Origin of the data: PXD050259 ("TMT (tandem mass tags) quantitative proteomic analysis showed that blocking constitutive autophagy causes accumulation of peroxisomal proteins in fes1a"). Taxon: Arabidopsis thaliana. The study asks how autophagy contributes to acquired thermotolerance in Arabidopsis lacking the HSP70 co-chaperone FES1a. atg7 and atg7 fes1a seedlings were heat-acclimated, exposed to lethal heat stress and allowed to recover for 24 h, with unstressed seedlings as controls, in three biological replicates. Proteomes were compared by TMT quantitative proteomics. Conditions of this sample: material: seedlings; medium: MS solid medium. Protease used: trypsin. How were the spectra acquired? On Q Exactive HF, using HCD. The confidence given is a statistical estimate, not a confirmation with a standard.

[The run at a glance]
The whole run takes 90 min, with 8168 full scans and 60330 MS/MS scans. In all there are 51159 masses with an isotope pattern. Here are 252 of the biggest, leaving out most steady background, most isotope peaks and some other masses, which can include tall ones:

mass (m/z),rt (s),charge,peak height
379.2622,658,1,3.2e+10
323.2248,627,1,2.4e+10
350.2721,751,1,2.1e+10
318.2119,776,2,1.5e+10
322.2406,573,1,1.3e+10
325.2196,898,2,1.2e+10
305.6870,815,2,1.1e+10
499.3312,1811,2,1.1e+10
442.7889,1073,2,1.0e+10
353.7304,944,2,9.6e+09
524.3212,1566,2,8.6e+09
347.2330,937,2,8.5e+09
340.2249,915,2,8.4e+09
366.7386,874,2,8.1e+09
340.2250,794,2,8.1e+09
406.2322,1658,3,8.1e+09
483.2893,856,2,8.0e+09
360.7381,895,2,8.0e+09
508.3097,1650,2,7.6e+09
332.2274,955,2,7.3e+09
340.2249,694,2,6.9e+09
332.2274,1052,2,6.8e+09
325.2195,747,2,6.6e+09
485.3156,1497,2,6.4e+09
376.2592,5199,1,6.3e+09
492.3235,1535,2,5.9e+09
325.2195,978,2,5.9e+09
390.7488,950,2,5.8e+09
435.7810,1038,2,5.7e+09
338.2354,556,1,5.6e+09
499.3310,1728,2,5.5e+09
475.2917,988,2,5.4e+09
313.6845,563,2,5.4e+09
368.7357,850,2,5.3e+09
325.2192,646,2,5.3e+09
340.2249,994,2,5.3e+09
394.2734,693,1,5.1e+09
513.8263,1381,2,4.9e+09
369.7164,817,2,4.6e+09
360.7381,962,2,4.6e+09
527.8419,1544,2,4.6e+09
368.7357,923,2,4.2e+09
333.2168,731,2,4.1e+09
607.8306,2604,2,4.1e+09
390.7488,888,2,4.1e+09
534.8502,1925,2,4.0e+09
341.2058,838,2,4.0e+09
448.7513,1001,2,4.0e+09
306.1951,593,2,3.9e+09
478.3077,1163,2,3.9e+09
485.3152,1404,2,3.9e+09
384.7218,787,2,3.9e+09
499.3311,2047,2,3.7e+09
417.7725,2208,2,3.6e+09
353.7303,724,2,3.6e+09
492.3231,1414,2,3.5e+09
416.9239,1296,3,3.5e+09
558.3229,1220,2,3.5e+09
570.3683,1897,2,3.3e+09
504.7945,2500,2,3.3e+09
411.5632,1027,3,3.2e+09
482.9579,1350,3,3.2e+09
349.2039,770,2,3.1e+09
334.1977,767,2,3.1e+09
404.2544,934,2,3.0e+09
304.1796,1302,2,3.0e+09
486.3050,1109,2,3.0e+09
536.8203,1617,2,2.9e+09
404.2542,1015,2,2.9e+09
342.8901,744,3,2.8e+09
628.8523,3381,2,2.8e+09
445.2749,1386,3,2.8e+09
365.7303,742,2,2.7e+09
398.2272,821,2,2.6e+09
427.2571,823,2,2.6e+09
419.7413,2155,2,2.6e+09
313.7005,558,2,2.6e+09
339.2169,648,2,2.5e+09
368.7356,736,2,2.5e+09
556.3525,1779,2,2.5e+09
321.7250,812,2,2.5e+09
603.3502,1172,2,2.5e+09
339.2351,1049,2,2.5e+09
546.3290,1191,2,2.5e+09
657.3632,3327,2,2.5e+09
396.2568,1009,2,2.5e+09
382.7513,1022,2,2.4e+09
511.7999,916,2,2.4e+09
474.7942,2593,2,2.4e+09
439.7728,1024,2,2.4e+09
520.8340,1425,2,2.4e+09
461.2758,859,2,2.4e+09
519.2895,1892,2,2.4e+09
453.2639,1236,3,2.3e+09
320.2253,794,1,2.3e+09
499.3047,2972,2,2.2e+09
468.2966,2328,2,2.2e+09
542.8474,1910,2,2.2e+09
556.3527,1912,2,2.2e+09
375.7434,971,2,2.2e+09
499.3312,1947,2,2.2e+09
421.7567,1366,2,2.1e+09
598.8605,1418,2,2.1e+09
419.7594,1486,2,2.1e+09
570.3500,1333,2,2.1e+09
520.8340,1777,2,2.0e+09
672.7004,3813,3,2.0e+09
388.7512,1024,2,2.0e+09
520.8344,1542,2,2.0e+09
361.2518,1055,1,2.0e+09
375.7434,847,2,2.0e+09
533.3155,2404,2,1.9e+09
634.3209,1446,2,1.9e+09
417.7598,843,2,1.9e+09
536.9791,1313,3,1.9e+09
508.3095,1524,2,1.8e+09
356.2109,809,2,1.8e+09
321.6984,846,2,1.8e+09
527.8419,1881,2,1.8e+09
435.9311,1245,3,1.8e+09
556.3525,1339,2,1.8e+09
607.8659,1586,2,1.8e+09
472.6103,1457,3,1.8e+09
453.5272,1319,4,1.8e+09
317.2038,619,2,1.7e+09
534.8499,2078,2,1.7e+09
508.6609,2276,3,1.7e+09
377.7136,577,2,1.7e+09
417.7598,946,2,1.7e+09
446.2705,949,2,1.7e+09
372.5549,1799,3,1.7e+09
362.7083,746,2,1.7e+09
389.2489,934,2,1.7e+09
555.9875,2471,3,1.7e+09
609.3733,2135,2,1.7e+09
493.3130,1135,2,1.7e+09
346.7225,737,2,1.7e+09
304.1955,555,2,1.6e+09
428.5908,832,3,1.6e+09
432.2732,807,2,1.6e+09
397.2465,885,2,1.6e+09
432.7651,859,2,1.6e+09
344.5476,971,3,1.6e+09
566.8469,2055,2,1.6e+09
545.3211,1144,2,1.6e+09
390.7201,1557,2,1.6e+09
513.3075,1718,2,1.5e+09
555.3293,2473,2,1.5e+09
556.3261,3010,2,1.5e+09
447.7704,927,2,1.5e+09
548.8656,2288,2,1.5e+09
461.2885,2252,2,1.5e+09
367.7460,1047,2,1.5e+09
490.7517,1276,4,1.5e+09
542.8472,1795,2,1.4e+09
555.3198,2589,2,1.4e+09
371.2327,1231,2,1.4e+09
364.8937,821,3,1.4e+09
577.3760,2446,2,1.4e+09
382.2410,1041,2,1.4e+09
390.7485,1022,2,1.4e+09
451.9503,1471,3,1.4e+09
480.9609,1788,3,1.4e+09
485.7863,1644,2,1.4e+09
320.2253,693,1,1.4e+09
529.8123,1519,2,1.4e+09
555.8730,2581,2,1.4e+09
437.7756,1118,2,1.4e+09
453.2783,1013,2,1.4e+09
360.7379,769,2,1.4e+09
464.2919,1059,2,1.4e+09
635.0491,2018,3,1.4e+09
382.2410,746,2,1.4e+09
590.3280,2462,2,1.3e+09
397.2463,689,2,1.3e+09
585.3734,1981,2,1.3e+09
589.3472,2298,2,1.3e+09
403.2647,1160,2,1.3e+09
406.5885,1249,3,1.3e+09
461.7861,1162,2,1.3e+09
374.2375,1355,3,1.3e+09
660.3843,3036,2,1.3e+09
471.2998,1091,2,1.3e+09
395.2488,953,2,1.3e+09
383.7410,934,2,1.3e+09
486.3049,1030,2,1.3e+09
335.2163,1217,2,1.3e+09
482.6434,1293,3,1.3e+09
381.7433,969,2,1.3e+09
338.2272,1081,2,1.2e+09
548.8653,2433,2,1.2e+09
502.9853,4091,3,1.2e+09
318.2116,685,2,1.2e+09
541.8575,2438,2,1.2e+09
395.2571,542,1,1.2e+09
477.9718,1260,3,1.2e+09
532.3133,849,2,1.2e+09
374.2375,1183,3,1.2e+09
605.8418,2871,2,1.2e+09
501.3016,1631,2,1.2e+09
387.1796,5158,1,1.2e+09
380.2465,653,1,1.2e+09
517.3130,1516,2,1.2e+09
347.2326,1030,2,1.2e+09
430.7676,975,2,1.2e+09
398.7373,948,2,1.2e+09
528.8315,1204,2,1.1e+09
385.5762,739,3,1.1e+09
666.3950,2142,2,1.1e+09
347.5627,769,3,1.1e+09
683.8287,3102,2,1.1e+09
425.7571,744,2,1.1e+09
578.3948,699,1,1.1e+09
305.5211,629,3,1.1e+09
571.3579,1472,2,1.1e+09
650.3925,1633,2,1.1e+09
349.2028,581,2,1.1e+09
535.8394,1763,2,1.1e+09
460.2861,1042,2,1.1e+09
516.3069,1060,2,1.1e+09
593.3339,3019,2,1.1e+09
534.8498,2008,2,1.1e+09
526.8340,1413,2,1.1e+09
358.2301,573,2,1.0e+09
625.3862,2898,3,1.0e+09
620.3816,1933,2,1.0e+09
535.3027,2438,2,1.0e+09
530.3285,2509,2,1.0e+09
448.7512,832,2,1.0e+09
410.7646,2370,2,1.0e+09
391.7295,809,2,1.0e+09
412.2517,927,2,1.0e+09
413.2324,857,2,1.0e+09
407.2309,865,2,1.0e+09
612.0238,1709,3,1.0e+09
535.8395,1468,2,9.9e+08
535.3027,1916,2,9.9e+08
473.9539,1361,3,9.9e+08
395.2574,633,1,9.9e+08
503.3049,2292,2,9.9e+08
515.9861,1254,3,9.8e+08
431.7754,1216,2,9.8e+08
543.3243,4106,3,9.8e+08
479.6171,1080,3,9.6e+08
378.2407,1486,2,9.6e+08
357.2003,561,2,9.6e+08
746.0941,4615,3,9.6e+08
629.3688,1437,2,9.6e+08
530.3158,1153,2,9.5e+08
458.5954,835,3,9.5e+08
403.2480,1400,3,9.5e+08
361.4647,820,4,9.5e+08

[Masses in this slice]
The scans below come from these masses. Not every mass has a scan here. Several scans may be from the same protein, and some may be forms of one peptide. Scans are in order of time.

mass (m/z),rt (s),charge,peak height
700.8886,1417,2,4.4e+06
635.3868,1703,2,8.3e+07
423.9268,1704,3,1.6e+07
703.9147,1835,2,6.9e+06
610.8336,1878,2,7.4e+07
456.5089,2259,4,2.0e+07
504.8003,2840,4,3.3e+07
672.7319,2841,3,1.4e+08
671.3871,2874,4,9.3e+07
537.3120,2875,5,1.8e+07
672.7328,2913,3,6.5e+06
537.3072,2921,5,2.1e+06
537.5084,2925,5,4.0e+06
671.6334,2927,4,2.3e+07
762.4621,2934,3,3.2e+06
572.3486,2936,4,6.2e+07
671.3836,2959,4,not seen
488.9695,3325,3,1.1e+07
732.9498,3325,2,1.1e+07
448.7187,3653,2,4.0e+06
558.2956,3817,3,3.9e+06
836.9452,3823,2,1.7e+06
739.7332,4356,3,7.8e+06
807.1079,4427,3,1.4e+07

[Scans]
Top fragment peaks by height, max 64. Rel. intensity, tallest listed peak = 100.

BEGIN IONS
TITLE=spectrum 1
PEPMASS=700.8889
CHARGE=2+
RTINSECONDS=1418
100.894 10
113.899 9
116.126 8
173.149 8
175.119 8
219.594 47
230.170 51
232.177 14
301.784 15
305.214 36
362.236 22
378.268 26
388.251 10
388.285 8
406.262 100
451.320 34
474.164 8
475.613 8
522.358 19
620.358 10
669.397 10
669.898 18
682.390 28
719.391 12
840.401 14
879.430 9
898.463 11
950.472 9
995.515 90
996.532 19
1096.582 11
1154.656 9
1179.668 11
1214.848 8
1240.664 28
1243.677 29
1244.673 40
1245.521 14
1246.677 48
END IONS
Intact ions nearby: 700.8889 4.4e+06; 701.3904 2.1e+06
Fragment assignments: b1 406.262, y6 995.515, cleaved tag 305.214, y1 451.320, y3 682.390, a1 378.268, y2 522.358, b4 719.391, y5 898.463, internal-PSEC[+57.0215] 474.164
Interpretation: [+304.2071]-TPSEC[+57.0215]AK[+304.2071] (prob. 0.99)

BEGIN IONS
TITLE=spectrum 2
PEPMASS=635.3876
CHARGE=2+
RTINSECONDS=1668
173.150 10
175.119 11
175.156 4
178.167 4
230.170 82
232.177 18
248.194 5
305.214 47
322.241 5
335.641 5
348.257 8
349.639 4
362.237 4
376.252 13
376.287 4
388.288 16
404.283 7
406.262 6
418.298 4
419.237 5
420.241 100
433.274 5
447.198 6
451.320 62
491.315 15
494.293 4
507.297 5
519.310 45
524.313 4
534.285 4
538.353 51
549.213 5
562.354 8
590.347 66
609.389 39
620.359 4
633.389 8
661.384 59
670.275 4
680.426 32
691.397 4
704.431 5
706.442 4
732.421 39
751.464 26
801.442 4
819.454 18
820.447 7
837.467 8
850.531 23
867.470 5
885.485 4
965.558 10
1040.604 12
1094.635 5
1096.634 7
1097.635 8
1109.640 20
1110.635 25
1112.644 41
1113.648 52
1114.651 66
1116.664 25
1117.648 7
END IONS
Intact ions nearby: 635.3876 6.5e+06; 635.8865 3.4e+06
Fragment assignments: b1 420.241, b3 590.347, y1 451.320, b4 661.384, y2 538.353, cleaved tag 305.214, b2 519.310, b5 732.421, y3 609.389, y4 680.426, y5 751.464, y6 850.531, b6 819.454, a2 491.315, a3 562.354, a4 633.389, a5 704.431, b6-H2O 801.442
Interpretation: [+304.2071]-DVAAASK[+304.2071] (prob. 0.99)

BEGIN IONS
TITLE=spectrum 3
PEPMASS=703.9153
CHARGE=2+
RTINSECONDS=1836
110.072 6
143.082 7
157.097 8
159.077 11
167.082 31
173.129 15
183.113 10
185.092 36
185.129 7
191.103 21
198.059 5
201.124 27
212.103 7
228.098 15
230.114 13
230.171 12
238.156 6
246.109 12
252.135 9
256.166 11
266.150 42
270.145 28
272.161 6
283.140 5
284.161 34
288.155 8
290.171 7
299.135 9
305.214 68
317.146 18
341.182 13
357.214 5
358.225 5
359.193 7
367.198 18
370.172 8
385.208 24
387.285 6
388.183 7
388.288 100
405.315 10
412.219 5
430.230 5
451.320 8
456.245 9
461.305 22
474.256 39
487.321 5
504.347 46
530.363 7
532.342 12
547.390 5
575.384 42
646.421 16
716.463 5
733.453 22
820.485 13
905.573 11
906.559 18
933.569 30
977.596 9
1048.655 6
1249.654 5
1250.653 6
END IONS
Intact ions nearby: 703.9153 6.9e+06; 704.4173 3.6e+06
Fragment assignments: cleaved tag 305.214, internal-PSV-H2O 266.150, internal-AAK[+304.2071] 575.384, y5 474.256, internal-PSV 284.161, b7 933.569, b3-H2O 270.145, b2 201.124, internal-PSVT 385.208, y2 191.103, y6 906.559, internal-SSAA 317.146, internal-AAAK[+304.2071] 646.421, a2 173.129, internal-SSA-H2O 228.098, b4-H2O 341.182, internal-SAA 230.114, internal-SSA 246.109, a7 905.573, b2-H2O 183.113, y5-H2O 456.245, y7 977.596, b3 288.155, y3 290.171, b4 359.193, internal-SAA-H2O 212.103, y3-H2O 272.161, b5 430.230, b5-H2O 412.219, internal-K[+304.2071]PSV 716.463
Interpretation: LSSAAAK[+304.2071]PSVTA (prob. 0.99)

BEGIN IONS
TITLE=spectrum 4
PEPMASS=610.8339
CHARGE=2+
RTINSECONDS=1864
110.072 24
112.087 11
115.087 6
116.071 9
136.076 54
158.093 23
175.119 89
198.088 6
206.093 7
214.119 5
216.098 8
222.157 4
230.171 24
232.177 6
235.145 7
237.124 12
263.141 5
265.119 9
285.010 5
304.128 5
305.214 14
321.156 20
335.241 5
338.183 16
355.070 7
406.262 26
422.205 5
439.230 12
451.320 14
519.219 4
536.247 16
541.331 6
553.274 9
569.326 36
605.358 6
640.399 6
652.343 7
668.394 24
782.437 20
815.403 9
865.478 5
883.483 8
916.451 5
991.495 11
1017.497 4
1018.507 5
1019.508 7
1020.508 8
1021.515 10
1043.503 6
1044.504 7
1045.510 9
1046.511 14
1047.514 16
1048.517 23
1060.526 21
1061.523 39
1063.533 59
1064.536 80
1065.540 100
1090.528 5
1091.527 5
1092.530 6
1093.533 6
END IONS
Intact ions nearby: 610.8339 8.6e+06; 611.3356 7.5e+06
Fragment assignments: y1 175.119, immonium Y 136.076, b2 569.326, b1 406.262, b3 668.394, y1-NH3 158.093, b4 782.437, y2-NH3 321.156, y4-NH3 536.247, y2 338.183, cleaved tag 305.214, y3 439.230, immonium R-NH3 112.087, y4 553.274, y6 815.403, b5 883.483, y5 652.343, a3 640.399, a2 541.331, y3-NH3 422.205, b5-H2O 865.478
Interpretation: [+304.2071]-TYVNTYR (prob. 0.99)

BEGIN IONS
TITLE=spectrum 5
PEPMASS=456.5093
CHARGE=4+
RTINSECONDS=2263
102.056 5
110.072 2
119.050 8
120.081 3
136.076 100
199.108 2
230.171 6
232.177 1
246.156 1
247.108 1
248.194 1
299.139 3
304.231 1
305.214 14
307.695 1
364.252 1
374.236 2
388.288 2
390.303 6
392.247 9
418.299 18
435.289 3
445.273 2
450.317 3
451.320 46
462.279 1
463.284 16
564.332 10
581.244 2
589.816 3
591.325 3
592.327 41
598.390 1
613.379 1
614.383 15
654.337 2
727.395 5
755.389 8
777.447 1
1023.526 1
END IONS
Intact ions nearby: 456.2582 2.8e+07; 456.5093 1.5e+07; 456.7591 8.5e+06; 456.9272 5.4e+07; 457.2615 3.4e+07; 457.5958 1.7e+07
Fragment assignments: y1 451.320, b1 418.299, cleaved tag 305.214, a1 390.303, immonium E 102.056, y7(2+) 589.816, immonium F 120.081, y8(2+) 654.337, immonium H 110.072, y2 598.390
Interpretation: [+304.2071]-LPEGHRDDFK[+304.2071] isolated at M+1 (prob. 0.99)

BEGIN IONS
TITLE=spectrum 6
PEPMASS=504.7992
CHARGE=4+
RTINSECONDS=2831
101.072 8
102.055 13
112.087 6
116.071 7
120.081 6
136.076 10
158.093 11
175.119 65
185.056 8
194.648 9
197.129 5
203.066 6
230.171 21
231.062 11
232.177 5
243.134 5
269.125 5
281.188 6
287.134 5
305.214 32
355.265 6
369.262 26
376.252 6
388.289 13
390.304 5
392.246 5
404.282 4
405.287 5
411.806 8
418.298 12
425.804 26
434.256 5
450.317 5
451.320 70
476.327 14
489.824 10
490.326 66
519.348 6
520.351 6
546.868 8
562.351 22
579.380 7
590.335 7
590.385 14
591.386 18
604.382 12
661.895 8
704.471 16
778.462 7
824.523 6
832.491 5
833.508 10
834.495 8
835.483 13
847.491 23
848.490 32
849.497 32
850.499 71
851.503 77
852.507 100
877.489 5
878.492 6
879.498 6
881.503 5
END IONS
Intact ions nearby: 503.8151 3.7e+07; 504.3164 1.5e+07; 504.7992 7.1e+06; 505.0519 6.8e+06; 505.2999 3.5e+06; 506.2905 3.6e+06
Fragment assignments: y1 451.320, b3(2+) 490.326, cleaved tag 305.214, b2(2+) 425.804, b1(2+) 369.262, y2-NH3 562.351, immonium E 102.055, b5(2+) 604.382, b4(2+) 546.868, immonium Q 101.072, b6(2+) 661.895, y2 579.380
Interpretation: [+304.2071]-K[+304.2071]LEIDDDQK[+304.2071] (prob. 0.99)

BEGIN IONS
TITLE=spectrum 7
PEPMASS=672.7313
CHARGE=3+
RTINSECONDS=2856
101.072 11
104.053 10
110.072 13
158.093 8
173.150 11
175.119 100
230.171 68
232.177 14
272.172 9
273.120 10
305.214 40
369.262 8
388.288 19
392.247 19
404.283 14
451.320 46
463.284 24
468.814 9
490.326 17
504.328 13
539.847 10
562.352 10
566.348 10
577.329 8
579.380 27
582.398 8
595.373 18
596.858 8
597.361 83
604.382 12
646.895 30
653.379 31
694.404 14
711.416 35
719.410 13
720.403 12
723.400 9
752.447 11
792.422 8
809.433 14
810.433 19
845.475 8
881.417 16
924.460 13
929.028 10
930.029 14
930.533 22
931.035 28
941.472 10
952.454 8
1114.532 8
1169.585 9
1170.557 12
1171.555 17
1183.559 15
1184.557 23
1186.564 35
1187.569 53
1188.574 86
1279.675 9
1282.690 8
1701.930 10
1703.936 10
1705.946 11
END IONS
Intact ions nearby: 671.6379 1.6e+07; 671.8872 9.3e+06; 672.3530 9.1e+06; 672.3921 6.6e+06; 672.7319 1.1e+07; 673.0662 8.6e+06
The same neutral mass as scan 6, at another charge and at about the same time. Recurring here: that scan's b1(2+), b3(2+), b5(2+), y1 and y2.
Fragment assignments: y1 451.320, cleaved tag 305.214, b6-NH3(2+) 653.379, y2 579.380, b5-H2O(2+) 595.373, b3(2+) 490.326, y3 694.404, y4 809.433, y5 924.460, b7(2+) 719.410, b5(2+) 604.382, immonium Q 101.072, y2-NH3 562.352, y8 1279.675, b1(2+) 369.262
Interpretation: [+304.2071]-K[+304.2071]LEIDDDQK[+304.2071] (prob. 0.99)
Likely interfering peptide: [+304.2071]-SAPYSMIDR, charge 2, m/z 672.35; its peaks: y1 175.119, b2 463.284, b4 723.400, b5 810.433, y7 881.417, b6 941.472, y8 952.454, b8 1169.585

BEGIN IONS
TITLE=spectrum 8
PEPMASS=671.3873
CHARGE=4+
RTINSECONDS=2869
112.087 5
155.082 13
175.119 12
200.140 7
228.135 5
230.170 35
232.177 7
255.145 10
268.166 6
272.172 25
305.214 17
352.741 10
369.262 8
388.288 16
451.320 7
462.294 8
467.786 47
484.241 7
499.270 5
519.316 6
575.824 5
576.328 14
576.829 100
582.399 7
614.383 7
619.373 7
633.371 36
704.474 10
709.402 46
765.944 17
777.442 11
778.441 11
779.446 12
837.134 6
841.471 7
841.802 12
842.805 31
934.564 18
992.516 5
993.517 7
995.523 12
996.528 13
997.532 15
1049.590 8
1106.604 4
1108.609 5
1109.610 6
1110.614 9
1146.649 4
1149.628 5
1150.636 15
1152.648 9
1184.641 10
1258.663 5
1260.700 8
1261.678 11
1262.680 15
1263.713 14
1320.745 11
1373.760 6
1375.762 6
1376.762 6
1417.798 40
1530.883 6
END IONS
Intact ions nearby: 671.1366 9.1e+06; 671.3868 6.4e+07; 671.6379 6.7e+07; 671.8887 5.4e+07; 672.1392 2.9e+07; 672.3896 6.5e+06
Fragment assignments: b5(2+) 576.829, y5(2+) 467.786, y10(2+) 709.402, y10 1417.798, b6(2+) 633.371, y2 272.172, y5 934.564, y11(2+) 765.944, cleaved tag 305.214, y7 1150.636, y8 1263.713, internal-PG 155.082, y1 175.119, y9 1320.745, y2-NH3 255.145, y3 704.474, y3(2+) 352.741, b5 1152.648, b1(2+) 369.262, y6 1049.590, b3(2+) 462.294, internal-PGLTD 484.241, internal-LPG 268.166, b4(2+) 519.316, y11 1530.883, immonium R-NH3 112.087, y7(2+) 575.824
Interpretation: [+304.2071]-K[+304.2071]GENDLPGLTDTEK[+304.2071]PR (prob. 0.99)

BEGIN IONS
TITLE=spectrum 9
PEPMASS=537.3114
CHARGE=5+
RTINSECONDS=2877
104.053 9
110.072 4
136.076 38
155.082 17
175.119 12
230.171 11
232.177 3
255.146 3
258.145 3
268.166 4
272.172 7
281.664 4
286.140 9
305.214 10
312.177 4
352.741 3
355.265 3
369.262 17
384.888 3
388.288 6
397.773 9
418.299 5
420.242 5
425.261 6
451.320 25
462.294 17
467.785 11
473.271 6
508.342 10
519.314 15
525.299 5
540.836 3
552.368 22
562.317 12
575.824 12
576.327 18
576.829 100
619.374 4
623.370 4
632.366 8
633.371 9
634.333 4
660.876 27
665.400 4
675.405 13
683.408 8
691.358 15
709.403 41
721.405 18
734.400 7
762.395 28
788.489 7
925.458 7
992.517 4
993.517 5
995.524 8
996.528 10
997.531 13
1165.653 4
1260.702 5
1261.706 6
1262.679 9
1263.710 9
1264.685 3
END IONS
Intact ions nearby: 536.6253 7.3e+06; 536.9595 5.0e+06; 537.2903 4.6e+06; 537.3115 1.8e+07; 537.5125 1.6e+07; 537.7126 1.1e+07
Same neutral mass as scan 8, at another charge and at about the same time. Shared peaks include scan 8's b5(2+), b6(2+), y1, y2, y3(2+), y5(2+), y7(2+) and y10(2+).
Fragment assignments: b5(2+) 576.829, y10(2+) 709.403, y9(2+) 660.876, b1(2+) 369.262, b3(2+) 462.294, internal-PG 155.082, b4(2+) 519.314, y7(2+) 575.824, y1 175.119, y5(2+) 467.785, cleaved tag 305.214, b2(2+) 397.773, b6(2+) 633.371, y8(2+) 632.366, y2 272.172, y10(3+) 473.271, y6(2+) 525.299, internal-LPG 268.166, y3(2+) 352.741, y2-NH3 255.146
Interpretation: [+304.2071]-K[+304.2071]GENDLPGLTDTEK[+304.2071]PR (prob. 0.99)
Likely interfering peptide: [+304.2071]-DVDGAYMTK[+304.2071], charge 3, m/z 536.63; its peaks: y1 451.320, y2 552.368, b3 634.333, y3 683.408, b4 691.358, b5 762.395, b6 925.458

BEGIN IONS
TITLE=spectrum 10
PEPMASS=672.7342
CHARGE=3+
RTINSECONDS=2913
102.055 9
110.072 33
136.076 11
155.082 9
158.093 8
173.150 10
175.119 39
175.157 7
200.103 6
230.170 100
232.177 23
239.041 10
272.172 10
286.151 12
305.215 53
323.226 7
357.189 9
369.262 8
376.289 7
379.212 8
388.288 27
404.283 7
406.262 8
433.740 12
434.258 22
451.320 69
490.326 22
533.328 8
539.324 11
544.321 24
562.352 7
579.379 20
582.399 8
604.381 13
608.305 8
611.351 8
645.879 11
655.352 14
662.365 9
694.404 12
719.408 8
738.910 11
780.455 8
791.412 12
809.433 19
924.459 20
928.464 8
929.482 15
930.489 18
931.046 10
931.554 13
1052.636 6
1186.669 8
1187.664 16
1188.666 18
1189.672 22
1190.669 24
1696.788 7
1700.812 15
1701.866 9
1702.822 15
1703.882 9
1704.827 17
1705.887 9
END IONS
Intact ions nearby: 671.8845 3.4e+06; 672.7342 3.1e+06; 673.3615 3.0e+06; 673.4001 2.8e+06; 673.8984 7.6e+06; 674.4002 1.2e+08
The same precursor as scan 7. The peaks in common include that scan's b3(2+), b5(2+), b7(2+), y1, y2, y3, y4 and y5.
Fragment assignments: y1 451.320, cleaved tag 305.215, b3(2+) 490.326, y2 579.379, y5 924.459, y4 809.433, b5(2+) 604.381, y3 694.404, immonium E 102.055, b7(2+) 719.408, b1(2+) 369.262, y2-NH3 562.352
Interpretation: [+304.2071]-K[+304.2071]LEIDDDQK[+304.2071] (prob. 0.99)

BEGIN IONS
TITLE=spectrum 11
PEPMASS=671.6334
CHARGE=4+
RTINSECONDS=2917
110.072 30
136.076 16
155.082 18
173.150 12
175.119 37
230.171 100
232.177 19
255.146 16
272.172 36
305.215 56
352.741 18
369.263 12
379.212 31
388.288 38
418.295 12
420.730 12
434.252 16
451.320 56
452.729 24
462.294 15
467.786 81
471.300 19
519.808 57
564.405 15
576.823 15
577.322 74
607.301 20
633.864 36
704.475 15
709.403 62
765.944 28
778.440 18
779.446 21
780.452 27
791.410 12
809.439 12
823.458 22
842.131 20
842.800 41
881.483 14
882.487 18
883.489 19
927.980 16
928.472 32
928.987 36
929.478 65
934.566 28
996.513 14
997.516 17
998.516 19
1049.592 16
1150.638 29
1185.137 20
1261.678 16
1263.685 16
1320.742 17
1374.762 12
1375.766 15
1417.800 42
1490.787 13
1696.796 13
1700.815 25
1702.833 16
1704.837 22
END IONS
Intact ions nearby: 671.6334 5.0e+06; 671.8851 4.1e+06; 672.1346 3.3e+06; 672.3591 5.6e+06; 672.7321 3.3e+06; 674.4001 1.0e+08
Against scan 9, this peptide measures about 0.98 Da heavier. Recurring here: that scan's b1(2+), b3(2+), y1, y2, y3(2+), y5(2+) and y10(2+). Moved by the same mass, divided by the ion's charge: scan 9's b4(2+) to 519.808, b5(2+) to 577.322, b6(2+) to 633.864.
Fragment assignments: y5(2+) 467.786, b5(2+) 577.322, y10(2+) 709.403, b4(2+) 519.808, cleaved tag 305.215, y10 1417.800, y1 175.119, b6(2+) 633.864, y2 272.172, y7 1150.638, y11(2+) 765.944, y5 934.566, y12(2+) 823.458, y3(2+) 352.741, y9 1320.742, y6 1049.592, y2-NH3 255.146, b3(2+) 462.294, y3 704.475, b1(2+) 369.263
Interpretation: [+304.2071]-K[+304.2071]GEN[+0.9840]DLPGLTDTEK[+304.2071]PR (prob. 0.99)

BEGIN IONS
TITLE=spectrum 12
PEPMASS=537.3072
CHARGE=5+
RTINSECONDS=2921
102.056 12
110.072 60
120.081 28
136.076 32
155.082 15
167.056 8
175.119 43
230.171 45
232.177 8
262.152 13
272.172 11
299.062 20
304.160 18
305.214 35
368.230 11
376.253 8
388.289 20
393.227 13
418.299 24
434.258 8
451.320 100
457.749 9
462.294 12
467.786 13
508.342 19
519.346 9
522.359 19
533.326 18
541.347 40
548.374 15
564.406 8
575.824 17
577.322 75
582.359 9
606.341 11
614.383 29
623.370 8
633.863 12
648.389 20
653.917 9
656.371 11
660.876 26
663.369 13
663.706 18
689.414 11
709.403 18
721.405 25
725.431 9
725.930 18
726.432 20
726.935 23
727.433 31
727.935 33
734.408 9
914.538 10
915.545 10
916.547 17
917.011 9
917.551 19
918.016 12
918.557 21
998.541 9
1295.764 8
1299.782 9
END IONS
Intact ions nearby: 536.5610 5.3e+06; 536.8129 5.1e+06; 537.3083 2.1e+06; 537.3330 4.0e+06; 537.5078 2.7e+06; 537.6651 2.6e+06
The same neutral mass as scan 8, at another charge. Shared peaks include that scan's b3(2+), y1, y2, y5(2+), y7(2+) and y10(2+).
Fragment assignments: y1 175.119, cleaved tag 305.214, y9(2+) 660.876, y5-H2O iso2 918.557, y5-H2O iso1 917.551, y10(2+) 709.403, y7(2+) 575.824, y5-H2O 916.547, y5(2+) 467.786, immonium E 102.056, b3(2+) 462.294, y2 272.172
Interpretation: [+304.2071]-K[+304.2071]GENDLPGLTDTEK[+304.2071]PR (prob. 0.90)

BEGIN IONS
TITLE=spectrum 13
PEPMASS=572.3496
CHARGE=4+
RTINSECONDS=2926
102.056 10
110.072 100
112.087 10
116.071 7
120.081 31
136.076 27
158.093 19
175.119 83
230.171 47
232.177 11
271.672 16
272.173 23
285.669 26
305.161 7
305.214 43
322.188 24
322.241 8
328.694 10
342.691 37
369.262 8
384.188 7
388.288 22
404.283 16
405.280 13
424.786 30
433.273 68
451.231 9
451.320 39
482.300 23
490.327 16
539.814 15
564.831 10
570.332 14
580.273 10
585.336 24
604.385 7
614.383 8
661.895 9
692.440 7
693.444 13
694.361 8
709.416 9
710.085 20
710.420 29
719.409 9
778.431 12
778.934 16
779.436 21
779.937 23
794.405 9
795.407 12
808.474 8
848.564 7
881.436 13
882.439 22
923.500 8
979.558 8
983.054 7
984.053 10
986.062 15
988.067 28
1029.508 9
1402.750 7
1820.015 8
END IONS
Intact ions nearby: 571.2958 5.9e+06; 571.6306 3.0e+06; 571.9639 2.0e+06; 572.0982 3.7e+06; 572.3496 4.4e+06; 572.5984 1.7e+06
Fragment assignments: y1 175.119, cleaved tag 305.214, y4(2+) 424.786, y5(2+) 482.300, y1-NH3 158.093, b3(2+) 490.327, y6(2+) 539.814, immonium R-NH3 112.087, immonium E 102.056, b7(2+) 719.409, b6(2+) 661.895, b1(2+) 369.262, y4 848.564, b5(2+) 604.385
Interpretation: [+304.2071]-K[+304.2071]LEIDDDQK[+304.2071]LR isolated at M+1 (prob. 0.99)

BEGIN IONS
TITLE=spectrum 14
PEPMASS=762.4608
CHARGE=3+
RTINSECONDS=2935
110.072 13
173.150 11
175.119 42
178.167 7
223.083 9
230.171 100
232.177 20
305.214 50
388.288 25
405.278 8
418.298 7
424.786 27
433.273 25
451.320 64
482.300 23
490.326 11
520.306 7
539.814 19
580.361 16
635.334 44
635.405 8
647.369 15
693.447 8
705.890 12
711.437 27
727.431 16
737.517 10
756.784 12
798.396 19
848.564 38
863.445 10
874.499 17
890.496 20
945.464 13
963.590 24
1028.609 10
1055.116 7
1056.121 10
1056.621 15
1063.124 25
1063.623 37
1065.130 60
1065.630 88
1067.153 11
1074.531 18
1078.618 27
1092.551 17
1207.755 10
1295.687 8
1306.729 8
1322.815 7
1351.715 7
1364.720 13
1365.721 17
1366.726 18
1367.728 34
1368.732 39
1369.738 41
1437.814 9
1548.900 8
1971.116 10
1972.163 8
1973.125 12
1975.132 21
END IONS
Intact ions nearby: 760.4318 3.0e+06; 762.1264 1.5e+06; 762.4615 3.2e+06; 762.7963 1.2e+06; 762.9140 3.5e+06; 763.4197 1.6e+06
Relative to scan 10, this peptide measures about 269.18 Da heavier. Recurring here: that scan's b3(2+). Moved by the same mass: that scan's y2 to 848.564 (y4 here), y3 to 963.590 (y5 here), y4 to 1078.618 (y6 here).
Fragment assignments: cleaved tag 305.214, y1 175.119, y4 848.564, y6 1078.618, y4(2+) 424.786, y5 963.590, y5(2+) 482.300, y6(2+) 539.814, precursor-NH3(3+) 756.784, b3(2+) 490.326, b1 737.517, b5 1207.755, b7 1437.814, y8 1306.729
Interpretation: [+304.2071]-K[+304.2071]LEIDDDQK[+304.2071]LR (prob. 0.99)
Likely interfering peptide: [+304.2071]-QSDYFEK[+304.2071], charge 2, m/z 762.91; its peaks: y1 451.320, b2 520.306, y2 580.361, b3 635.334, y3 727.431, b4 798.396, y4 890.496, b5 945.464, y6 1092.551

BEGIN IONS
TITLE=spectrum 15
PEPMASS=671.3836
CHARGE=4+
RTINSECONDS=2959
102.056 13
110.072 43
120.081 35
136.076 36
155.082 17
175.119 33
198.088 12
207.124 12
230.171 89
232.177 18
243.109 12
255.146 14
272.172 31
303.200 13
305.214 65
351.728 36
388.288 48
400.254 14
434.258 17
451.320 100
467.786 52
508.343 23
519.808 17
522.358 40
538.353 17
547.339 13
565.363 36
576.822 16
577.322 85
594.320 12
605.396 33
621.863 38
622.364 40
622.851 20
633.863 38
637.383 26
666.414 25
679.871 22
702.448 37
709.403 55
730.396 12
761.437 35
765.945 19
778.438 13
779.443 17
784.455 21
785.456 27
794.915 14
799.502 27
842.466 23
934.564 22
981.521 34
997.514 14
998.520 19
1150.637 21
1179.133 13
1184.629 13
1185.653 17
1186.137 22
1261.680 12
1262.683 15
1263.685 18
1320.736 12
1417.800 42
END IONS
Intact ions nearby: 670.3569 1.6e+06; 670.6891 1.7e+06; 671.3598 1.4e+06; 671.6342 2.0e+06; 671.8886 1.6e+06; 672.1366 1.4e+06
Same neutral mass as scan 12, at another charge. The peaks in common include that scan's y1, y2, y5(2+) and y10(2+).
Fragment assignments: cleaved tag 305.214, y10(2+) 709.403, y5(2+) 467.786, y10 1417.800, b13-NH3(2+) 981.521, y1 175.119, y2 272.172, y5 934.564, y7 1150.637, y11(2+) 765.945, y2-NH3 255.146, immonium E 102.056, y9 1320.736
Interpretation: [+304.2071]-K[+304.2071]GENDLPGLTDTEK[+304.2071]PR (prob. 0.90)

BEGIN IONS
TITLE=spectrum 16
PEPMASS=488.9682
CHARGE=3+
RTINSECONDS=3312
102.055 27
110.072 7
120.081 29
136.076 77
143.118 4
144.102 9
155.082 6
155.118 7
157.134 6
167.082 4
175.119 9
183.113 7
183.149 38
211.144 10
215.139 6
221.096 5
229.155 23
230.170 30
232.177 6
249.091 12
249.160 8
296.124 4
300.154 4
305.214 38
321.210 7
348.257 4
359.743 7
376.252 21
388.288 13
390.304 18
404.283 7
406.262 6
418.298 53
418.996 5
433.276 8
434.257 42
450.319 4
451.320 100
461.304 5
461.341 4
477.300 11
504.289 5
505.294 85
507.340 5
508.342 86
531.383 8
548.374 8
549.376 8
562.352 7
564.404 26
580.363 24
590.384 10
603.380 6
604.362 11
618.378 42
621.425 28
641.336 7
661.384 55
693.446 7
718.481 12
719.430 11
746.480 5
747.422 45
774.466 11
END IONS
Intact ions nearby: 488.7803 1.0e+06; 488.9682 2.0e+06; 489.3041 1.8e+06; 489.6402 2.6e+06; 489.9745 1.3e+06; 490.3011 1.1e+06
Fragment assignments: y1 451.320, y2 508.342, b2 505.294, b4 747.422, b1 434.257, b3 618.378, cleaved tag 305.214, y3 621.425, immonium E 102.055, y4 718.481, a2 477.300, a4 719.430, a3 590.384, y4(2+) 359.743, a1 406.262
Interpretation: [+304.2071]-EALEPLGK[+304.2071] (prob. 0.99)

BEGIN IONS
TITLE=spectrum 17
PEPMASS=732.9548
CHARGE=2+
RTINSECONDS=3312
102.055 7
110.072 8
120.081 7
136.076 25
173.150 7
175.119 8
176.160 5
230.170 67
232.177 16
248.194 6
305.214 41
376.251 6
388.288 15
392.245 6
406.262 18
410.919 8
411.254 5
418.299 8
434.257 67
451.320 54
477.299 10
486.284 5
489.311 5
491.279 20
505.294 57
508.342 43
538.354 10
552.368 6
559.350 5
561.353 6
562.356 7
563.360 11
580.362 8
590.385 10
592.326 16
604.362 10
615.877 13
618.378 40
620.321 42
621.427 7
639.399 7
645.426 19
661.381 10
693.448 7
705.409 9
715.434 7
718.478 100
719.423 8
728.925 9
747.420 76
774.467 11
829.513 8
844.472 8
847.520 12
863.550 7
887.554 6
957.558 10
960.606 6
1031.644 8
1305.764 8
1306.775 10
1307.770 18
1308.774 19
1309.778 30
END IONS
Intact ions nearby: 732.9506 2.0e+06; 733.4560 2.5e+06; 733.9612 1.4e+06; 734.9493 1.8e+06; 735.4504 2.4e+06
Same neutral mass as scan 16, at another charge and at about the same time. The peaks in common include scan 16's b1, b2, b3, b4, y1, y2, y3 and y4.
Fragment assignments: y4 718.478, b4 747.420, b1 434.257, b2 505.294, y1 451.320, y2 508.342, cleaved tag 305.214, b3 618.378, a1 406.262, y5 847.520, a2 477.299, a3 590.385, b6 957.558, a4 719.423, y7 1031.644, y5-H2O 829.513, b5 844.472, y3 621.427, immonium E 102.055, y6 960.606
Interpretation: [+304.2071]-EALEPLGK[+304.2071] (prob. 0.90)

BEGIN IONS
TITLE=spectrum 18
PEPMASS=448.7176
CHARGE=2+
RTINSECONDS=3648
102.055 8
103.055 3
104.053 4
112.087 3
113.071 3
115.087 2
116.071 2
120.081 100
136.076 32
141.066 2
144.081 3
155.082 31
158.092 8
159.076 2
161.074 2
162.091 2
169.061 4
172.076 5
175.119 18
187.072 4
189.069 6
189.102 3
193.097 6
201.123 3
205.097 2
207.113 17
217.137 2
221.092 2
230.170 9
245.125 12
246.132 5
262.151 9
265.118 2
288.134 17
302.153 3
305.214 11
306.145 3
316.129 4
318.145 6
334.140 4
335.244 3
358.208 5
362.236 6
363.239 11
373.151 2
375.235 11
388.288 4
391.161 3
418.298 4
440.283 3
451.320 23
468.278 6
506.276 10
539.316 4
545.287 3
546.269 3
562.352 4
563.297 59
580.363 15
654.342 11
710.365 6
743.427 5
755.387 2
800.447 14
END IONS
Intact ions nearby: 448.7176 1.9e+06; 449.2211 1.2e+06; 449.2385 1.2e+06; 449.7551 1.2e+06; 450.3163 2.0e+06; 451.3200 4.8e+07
Fragment assignments: immonium F 120.081, y5 563.297, y1 175.119, y2-NH3 245.125, y3 375.235, y4 506.276, y2 262.151, y1-NH3 158.092, internal-GM 189.069, y6 710.365, y3-NH3 358.208, immonium M 104.053, b3-H2O 316.129, b3 334.140, b2 187.072, b2-H2O 169.061, b4 391.161, internal-LS 201.123, y5-H2O 545.287, immonium R-NH3 112.087, a3 306.145, internal-GML 302.153, y5-NH3 546.269, a2 159.076, internal-FG 205.097, b4-H2O 373.151, internal-GM-CO 161.074
Interpretation: [+42.0106]-GSFGMLSR (prob. 0.99)

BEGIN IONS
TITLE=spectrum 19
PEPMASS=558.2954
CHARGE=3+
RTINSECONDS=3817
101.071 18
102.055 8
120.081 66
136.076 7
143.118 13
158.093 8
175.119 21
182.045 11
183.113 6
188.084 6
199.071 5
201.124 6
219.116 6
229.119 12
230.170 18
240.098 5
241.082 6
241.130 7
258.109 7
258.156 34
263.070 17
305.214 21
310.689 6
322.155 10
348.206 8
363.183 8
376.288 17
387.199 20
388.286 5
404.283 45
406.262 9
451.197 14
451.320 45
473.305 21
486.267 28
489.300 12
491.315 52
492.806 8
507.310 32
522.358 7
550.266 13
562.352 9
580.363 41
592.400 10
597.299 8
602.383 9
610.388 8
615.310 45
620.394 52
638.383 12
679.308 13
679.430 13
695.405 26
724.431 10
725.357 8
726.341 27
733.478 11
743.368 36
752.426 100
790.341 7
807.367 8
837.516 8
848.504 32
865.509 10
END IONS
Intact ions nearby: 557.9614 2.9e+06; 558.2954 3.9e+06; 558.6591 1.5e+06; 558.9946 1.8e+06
Fragment assignments: b5 752.426, immonium F 120.081, b2 491.315, y5-CH4SO 615.310, b1 404.283, y6-CH4SO 743.368, y2-CH4SO 258.156, y4-CH4SO 486.267, b4 695.405, cleaved tag 305.214, y1 175.119, b2-H2O 473.305, y3-CH4SO 387.199, immonium Q 101.071, a1 376.288, y3 451.197, y4 550.266, y5 679.308, b3 638.383, y2 322.155, b6 865.509, a5 724.431, immonium E 102.055, a3 610.388, a6 837.516, y6 807.367, y1-NH3 158.093, y6-NH3 790.341
Interpretation: [+304.2071]-VSFGGLQEVEM[+15.9949]R isolated at M+1 (prob. 0.99)

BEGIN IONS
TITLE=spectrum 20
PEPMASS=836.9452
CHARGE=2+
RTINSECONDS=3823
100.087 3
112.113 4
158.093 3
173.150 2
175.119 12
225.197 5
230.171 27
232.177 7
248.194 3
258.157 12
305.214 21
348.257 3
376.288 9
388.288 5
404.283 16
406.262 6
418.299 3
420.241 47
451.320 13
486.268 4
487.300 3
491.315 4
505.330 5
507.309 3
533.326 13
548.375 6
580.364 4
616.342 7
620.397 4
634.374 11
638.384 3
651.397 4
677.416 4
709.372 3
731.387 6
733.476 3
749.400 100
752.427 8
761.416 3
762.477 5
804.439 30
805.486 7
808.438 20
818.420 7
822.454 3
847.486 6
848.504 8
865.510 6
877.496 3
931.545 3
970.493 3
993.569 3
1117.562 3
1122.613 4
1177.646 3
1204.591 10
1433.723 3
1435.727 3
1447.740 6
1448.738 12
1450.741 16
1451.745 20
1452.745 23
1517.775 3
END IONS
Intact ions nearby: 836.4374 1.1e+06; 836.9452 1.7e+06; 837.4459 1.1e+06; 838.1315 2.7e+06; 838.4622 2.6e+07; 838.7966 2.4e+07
Fragment assignments: precursor-CH4SO(2+) 804.439, cleaved tag 305.214, b1 404.283, y1 175.119, y2-CH4SO 258.157, y11-CH4SO 1204.591, a1 376.288, b5 752.427, b6 865.510, b2 491.315, y4-CH4SO 486.268, b8 1122.613, y10-CH4SO 1117.562, y9-CH4SO 970.493, b7 993.569, y1-NH3 158.093, b3 638.384
Interpretation: [+304.2071]-VSFGGLQEVEM[+15.9949]R isolated at M+1 (prob. 0.85)

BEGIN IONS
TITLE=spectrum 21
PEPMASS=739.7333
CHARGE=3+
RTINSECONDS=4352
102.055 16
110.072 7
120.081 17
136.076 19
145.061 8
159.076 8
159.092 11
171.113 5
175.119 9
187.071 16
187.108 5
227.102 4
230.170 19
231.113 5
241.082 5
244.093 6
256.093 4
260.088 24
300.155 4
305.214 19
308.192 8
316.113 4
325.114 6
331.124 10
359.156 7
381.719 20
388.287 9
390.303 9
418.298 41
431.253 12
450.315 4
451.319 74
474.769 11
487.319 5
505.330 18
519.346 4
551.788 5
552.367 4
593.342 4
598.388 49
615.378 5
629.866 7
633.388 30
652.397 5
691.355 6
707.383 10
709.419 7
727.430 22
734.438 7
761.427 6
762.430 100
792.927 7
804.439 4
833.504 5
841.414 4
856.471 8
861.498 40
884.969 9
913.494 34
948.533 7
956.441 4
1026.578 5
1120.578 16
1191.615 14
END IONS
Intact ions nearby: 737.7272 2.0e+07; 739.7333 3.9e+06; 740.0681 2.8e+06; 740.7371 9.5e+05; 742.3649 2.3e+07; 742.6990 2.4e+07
Fragment assignments: b4 762.430, y1 451.319, y2 598.388, b1 418.298, b5 861.498, y5 913.494, b3 633.388, internal-SGD 260.088, y3 727.430, cleaved tag 305.214, b2 505.330, immonium F 120.081, b8 1120.578, internal-DA 187.071, immonium E 102.055, b9 1191.615, internal-SGDA 331.124, a1 390.303, y4 856.471, internal-DA-CO 159.076, internal-SG 145.061, internal-VSGD 359.156, b6 948.533, y3-H2O 709.419, a4 734.438, internal-GDA 244.093, internal-VS 187.108, b3-H2O 615.378, b2-H2O 487.319, y6 1026.578, a5 833.504, internal-LG 171.113, internal-GEE 316.113, internal-DAL 300.155
Interpretation: [+304.2071]-ISQEVSGDALGEEFK[+304.2071] (prob. 0.50); alternatively [+304.2071]-LSQEVSGDALGEEFK[+304.2071] (prob. 0.50)
The I/L forms fit the peaks equally well.

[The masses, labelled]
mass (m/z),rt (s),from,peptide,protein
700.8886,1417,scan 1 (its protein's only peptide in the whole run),[+304.2071]-TPSEC[+57.0215]AK[+304.2071],Leucine-rich repeat (LRR) family protein (A0A654EST8) (rests on one peptide)
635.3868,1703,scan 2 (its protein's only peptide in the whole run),[+304.2071]-DVAAASK[+304.2071],At5g27820 (Q8LDK5) (rests on one peptide)
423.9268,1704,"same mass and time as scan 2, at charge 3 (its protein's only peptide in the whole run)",[+304.2071]-DVAAASK[+304.2071],At5g27820 (Q8LDK5) (rests on one peptide)
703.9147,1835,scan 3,LSSAAAK[+304.2071]PSVTA,RPS6A
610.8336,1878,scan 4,[+304.2071]-TYVNTYR,RPS6A
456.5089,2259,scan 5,[+304.2071]-LPEGHRDDFK[+304.2071] isolated at M+1,ISS1
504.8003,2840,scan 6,[+304.2071]-K[+304.2071]LEIDDDQK[+304.2071],RPS6A (or a close relative)
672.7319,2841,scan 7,[+304.2071]-K[+304.2071]LEIDDDQK[+304.2071],RPS6A (or a close relative)
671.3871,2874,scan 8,[+304.2071]-K[+304.2071]GENDLPGLTDTEK[+304.2071]PR,RPS6A
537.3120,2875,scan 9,[+304.2071]-K[+304.2071]GENDLPGLTDTEK[+304.2071]PR,RPS6A
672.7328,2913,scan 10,[+304.2071]-K[+304.2071]LEIDDDQK[+304.2071],RPS6A (or a close relative)
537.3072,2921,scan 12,[+304.2071]-K[+304.2071]GENDLPGLTDTEK[+304.2071]PR,RPS6A
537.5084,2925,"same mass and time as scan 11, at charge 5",[+304.2071]-K[+304.2071]GEN[+0.9840]DLPGLTDTEK[+304.2071]PR,RPS6A
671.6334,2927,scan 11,[+304.2071]-K[+304.2071]GEN[+0.9840]DLPGLTDTEK[+304.2071]PR,RPS6A
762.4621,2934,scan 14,[+304.2071]-K[+304.2071]LEIDDDQK[+304.2071]LR,RPS6A (or a close relative)
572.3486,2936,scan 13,[+304.2071]-K[+304.2071]LEIDDDQK[+304.2071]LR isolated at M+1,RPS6A (or a close relative)
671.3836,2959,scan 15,[+304.2071]-K[+304.2071]GENDLPGLTDTEK[+304.2071]PR,RPS6A
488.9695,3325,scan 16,[+304.2071]-EALEPLGK[+304.2071],ISS1
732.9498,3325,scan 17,[+304.2071]-EALEPLGK[+304.2071],ISS1
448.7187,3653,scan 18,[+42.0106]-GSFGMLSR,ISS1
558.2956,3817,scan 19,[+304.2071]-VSFGGLQEVEM[+15.9949]R isolated at M+1,ISS1
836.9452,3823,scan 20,[+304.2071]-VSFGGLQEVEM[+15.9949]R isolated at M+1,ISS1
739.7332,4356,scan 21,[+304.2071]-ISQEVSGDALGEEFK[+304.2071] (I or L uncertain),RPS6A (or a close relative)
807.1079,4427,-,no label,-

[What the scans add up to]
- Scans 3, 4, 6, 7, 8, 9, 10, 11, 12, 13, 14, 15 and 21: 6 peptides of Small ribosomal subunit protein eS6z (RPS6A, O48549). These scans cover residues 15-25, 32-46, 118-133, 157-163 and 239-250 of its 250 residues. 3 of the peptides could also come from a close relative.
- Scans 5, 16, 17, 18, 19 and 20: 4 peptides of Aromatic aminotransferase ISS1 (ISS1, Q9C969). These scans cover residues 2-9, 304-311, 327-336 and 363-374 of its 394 residues.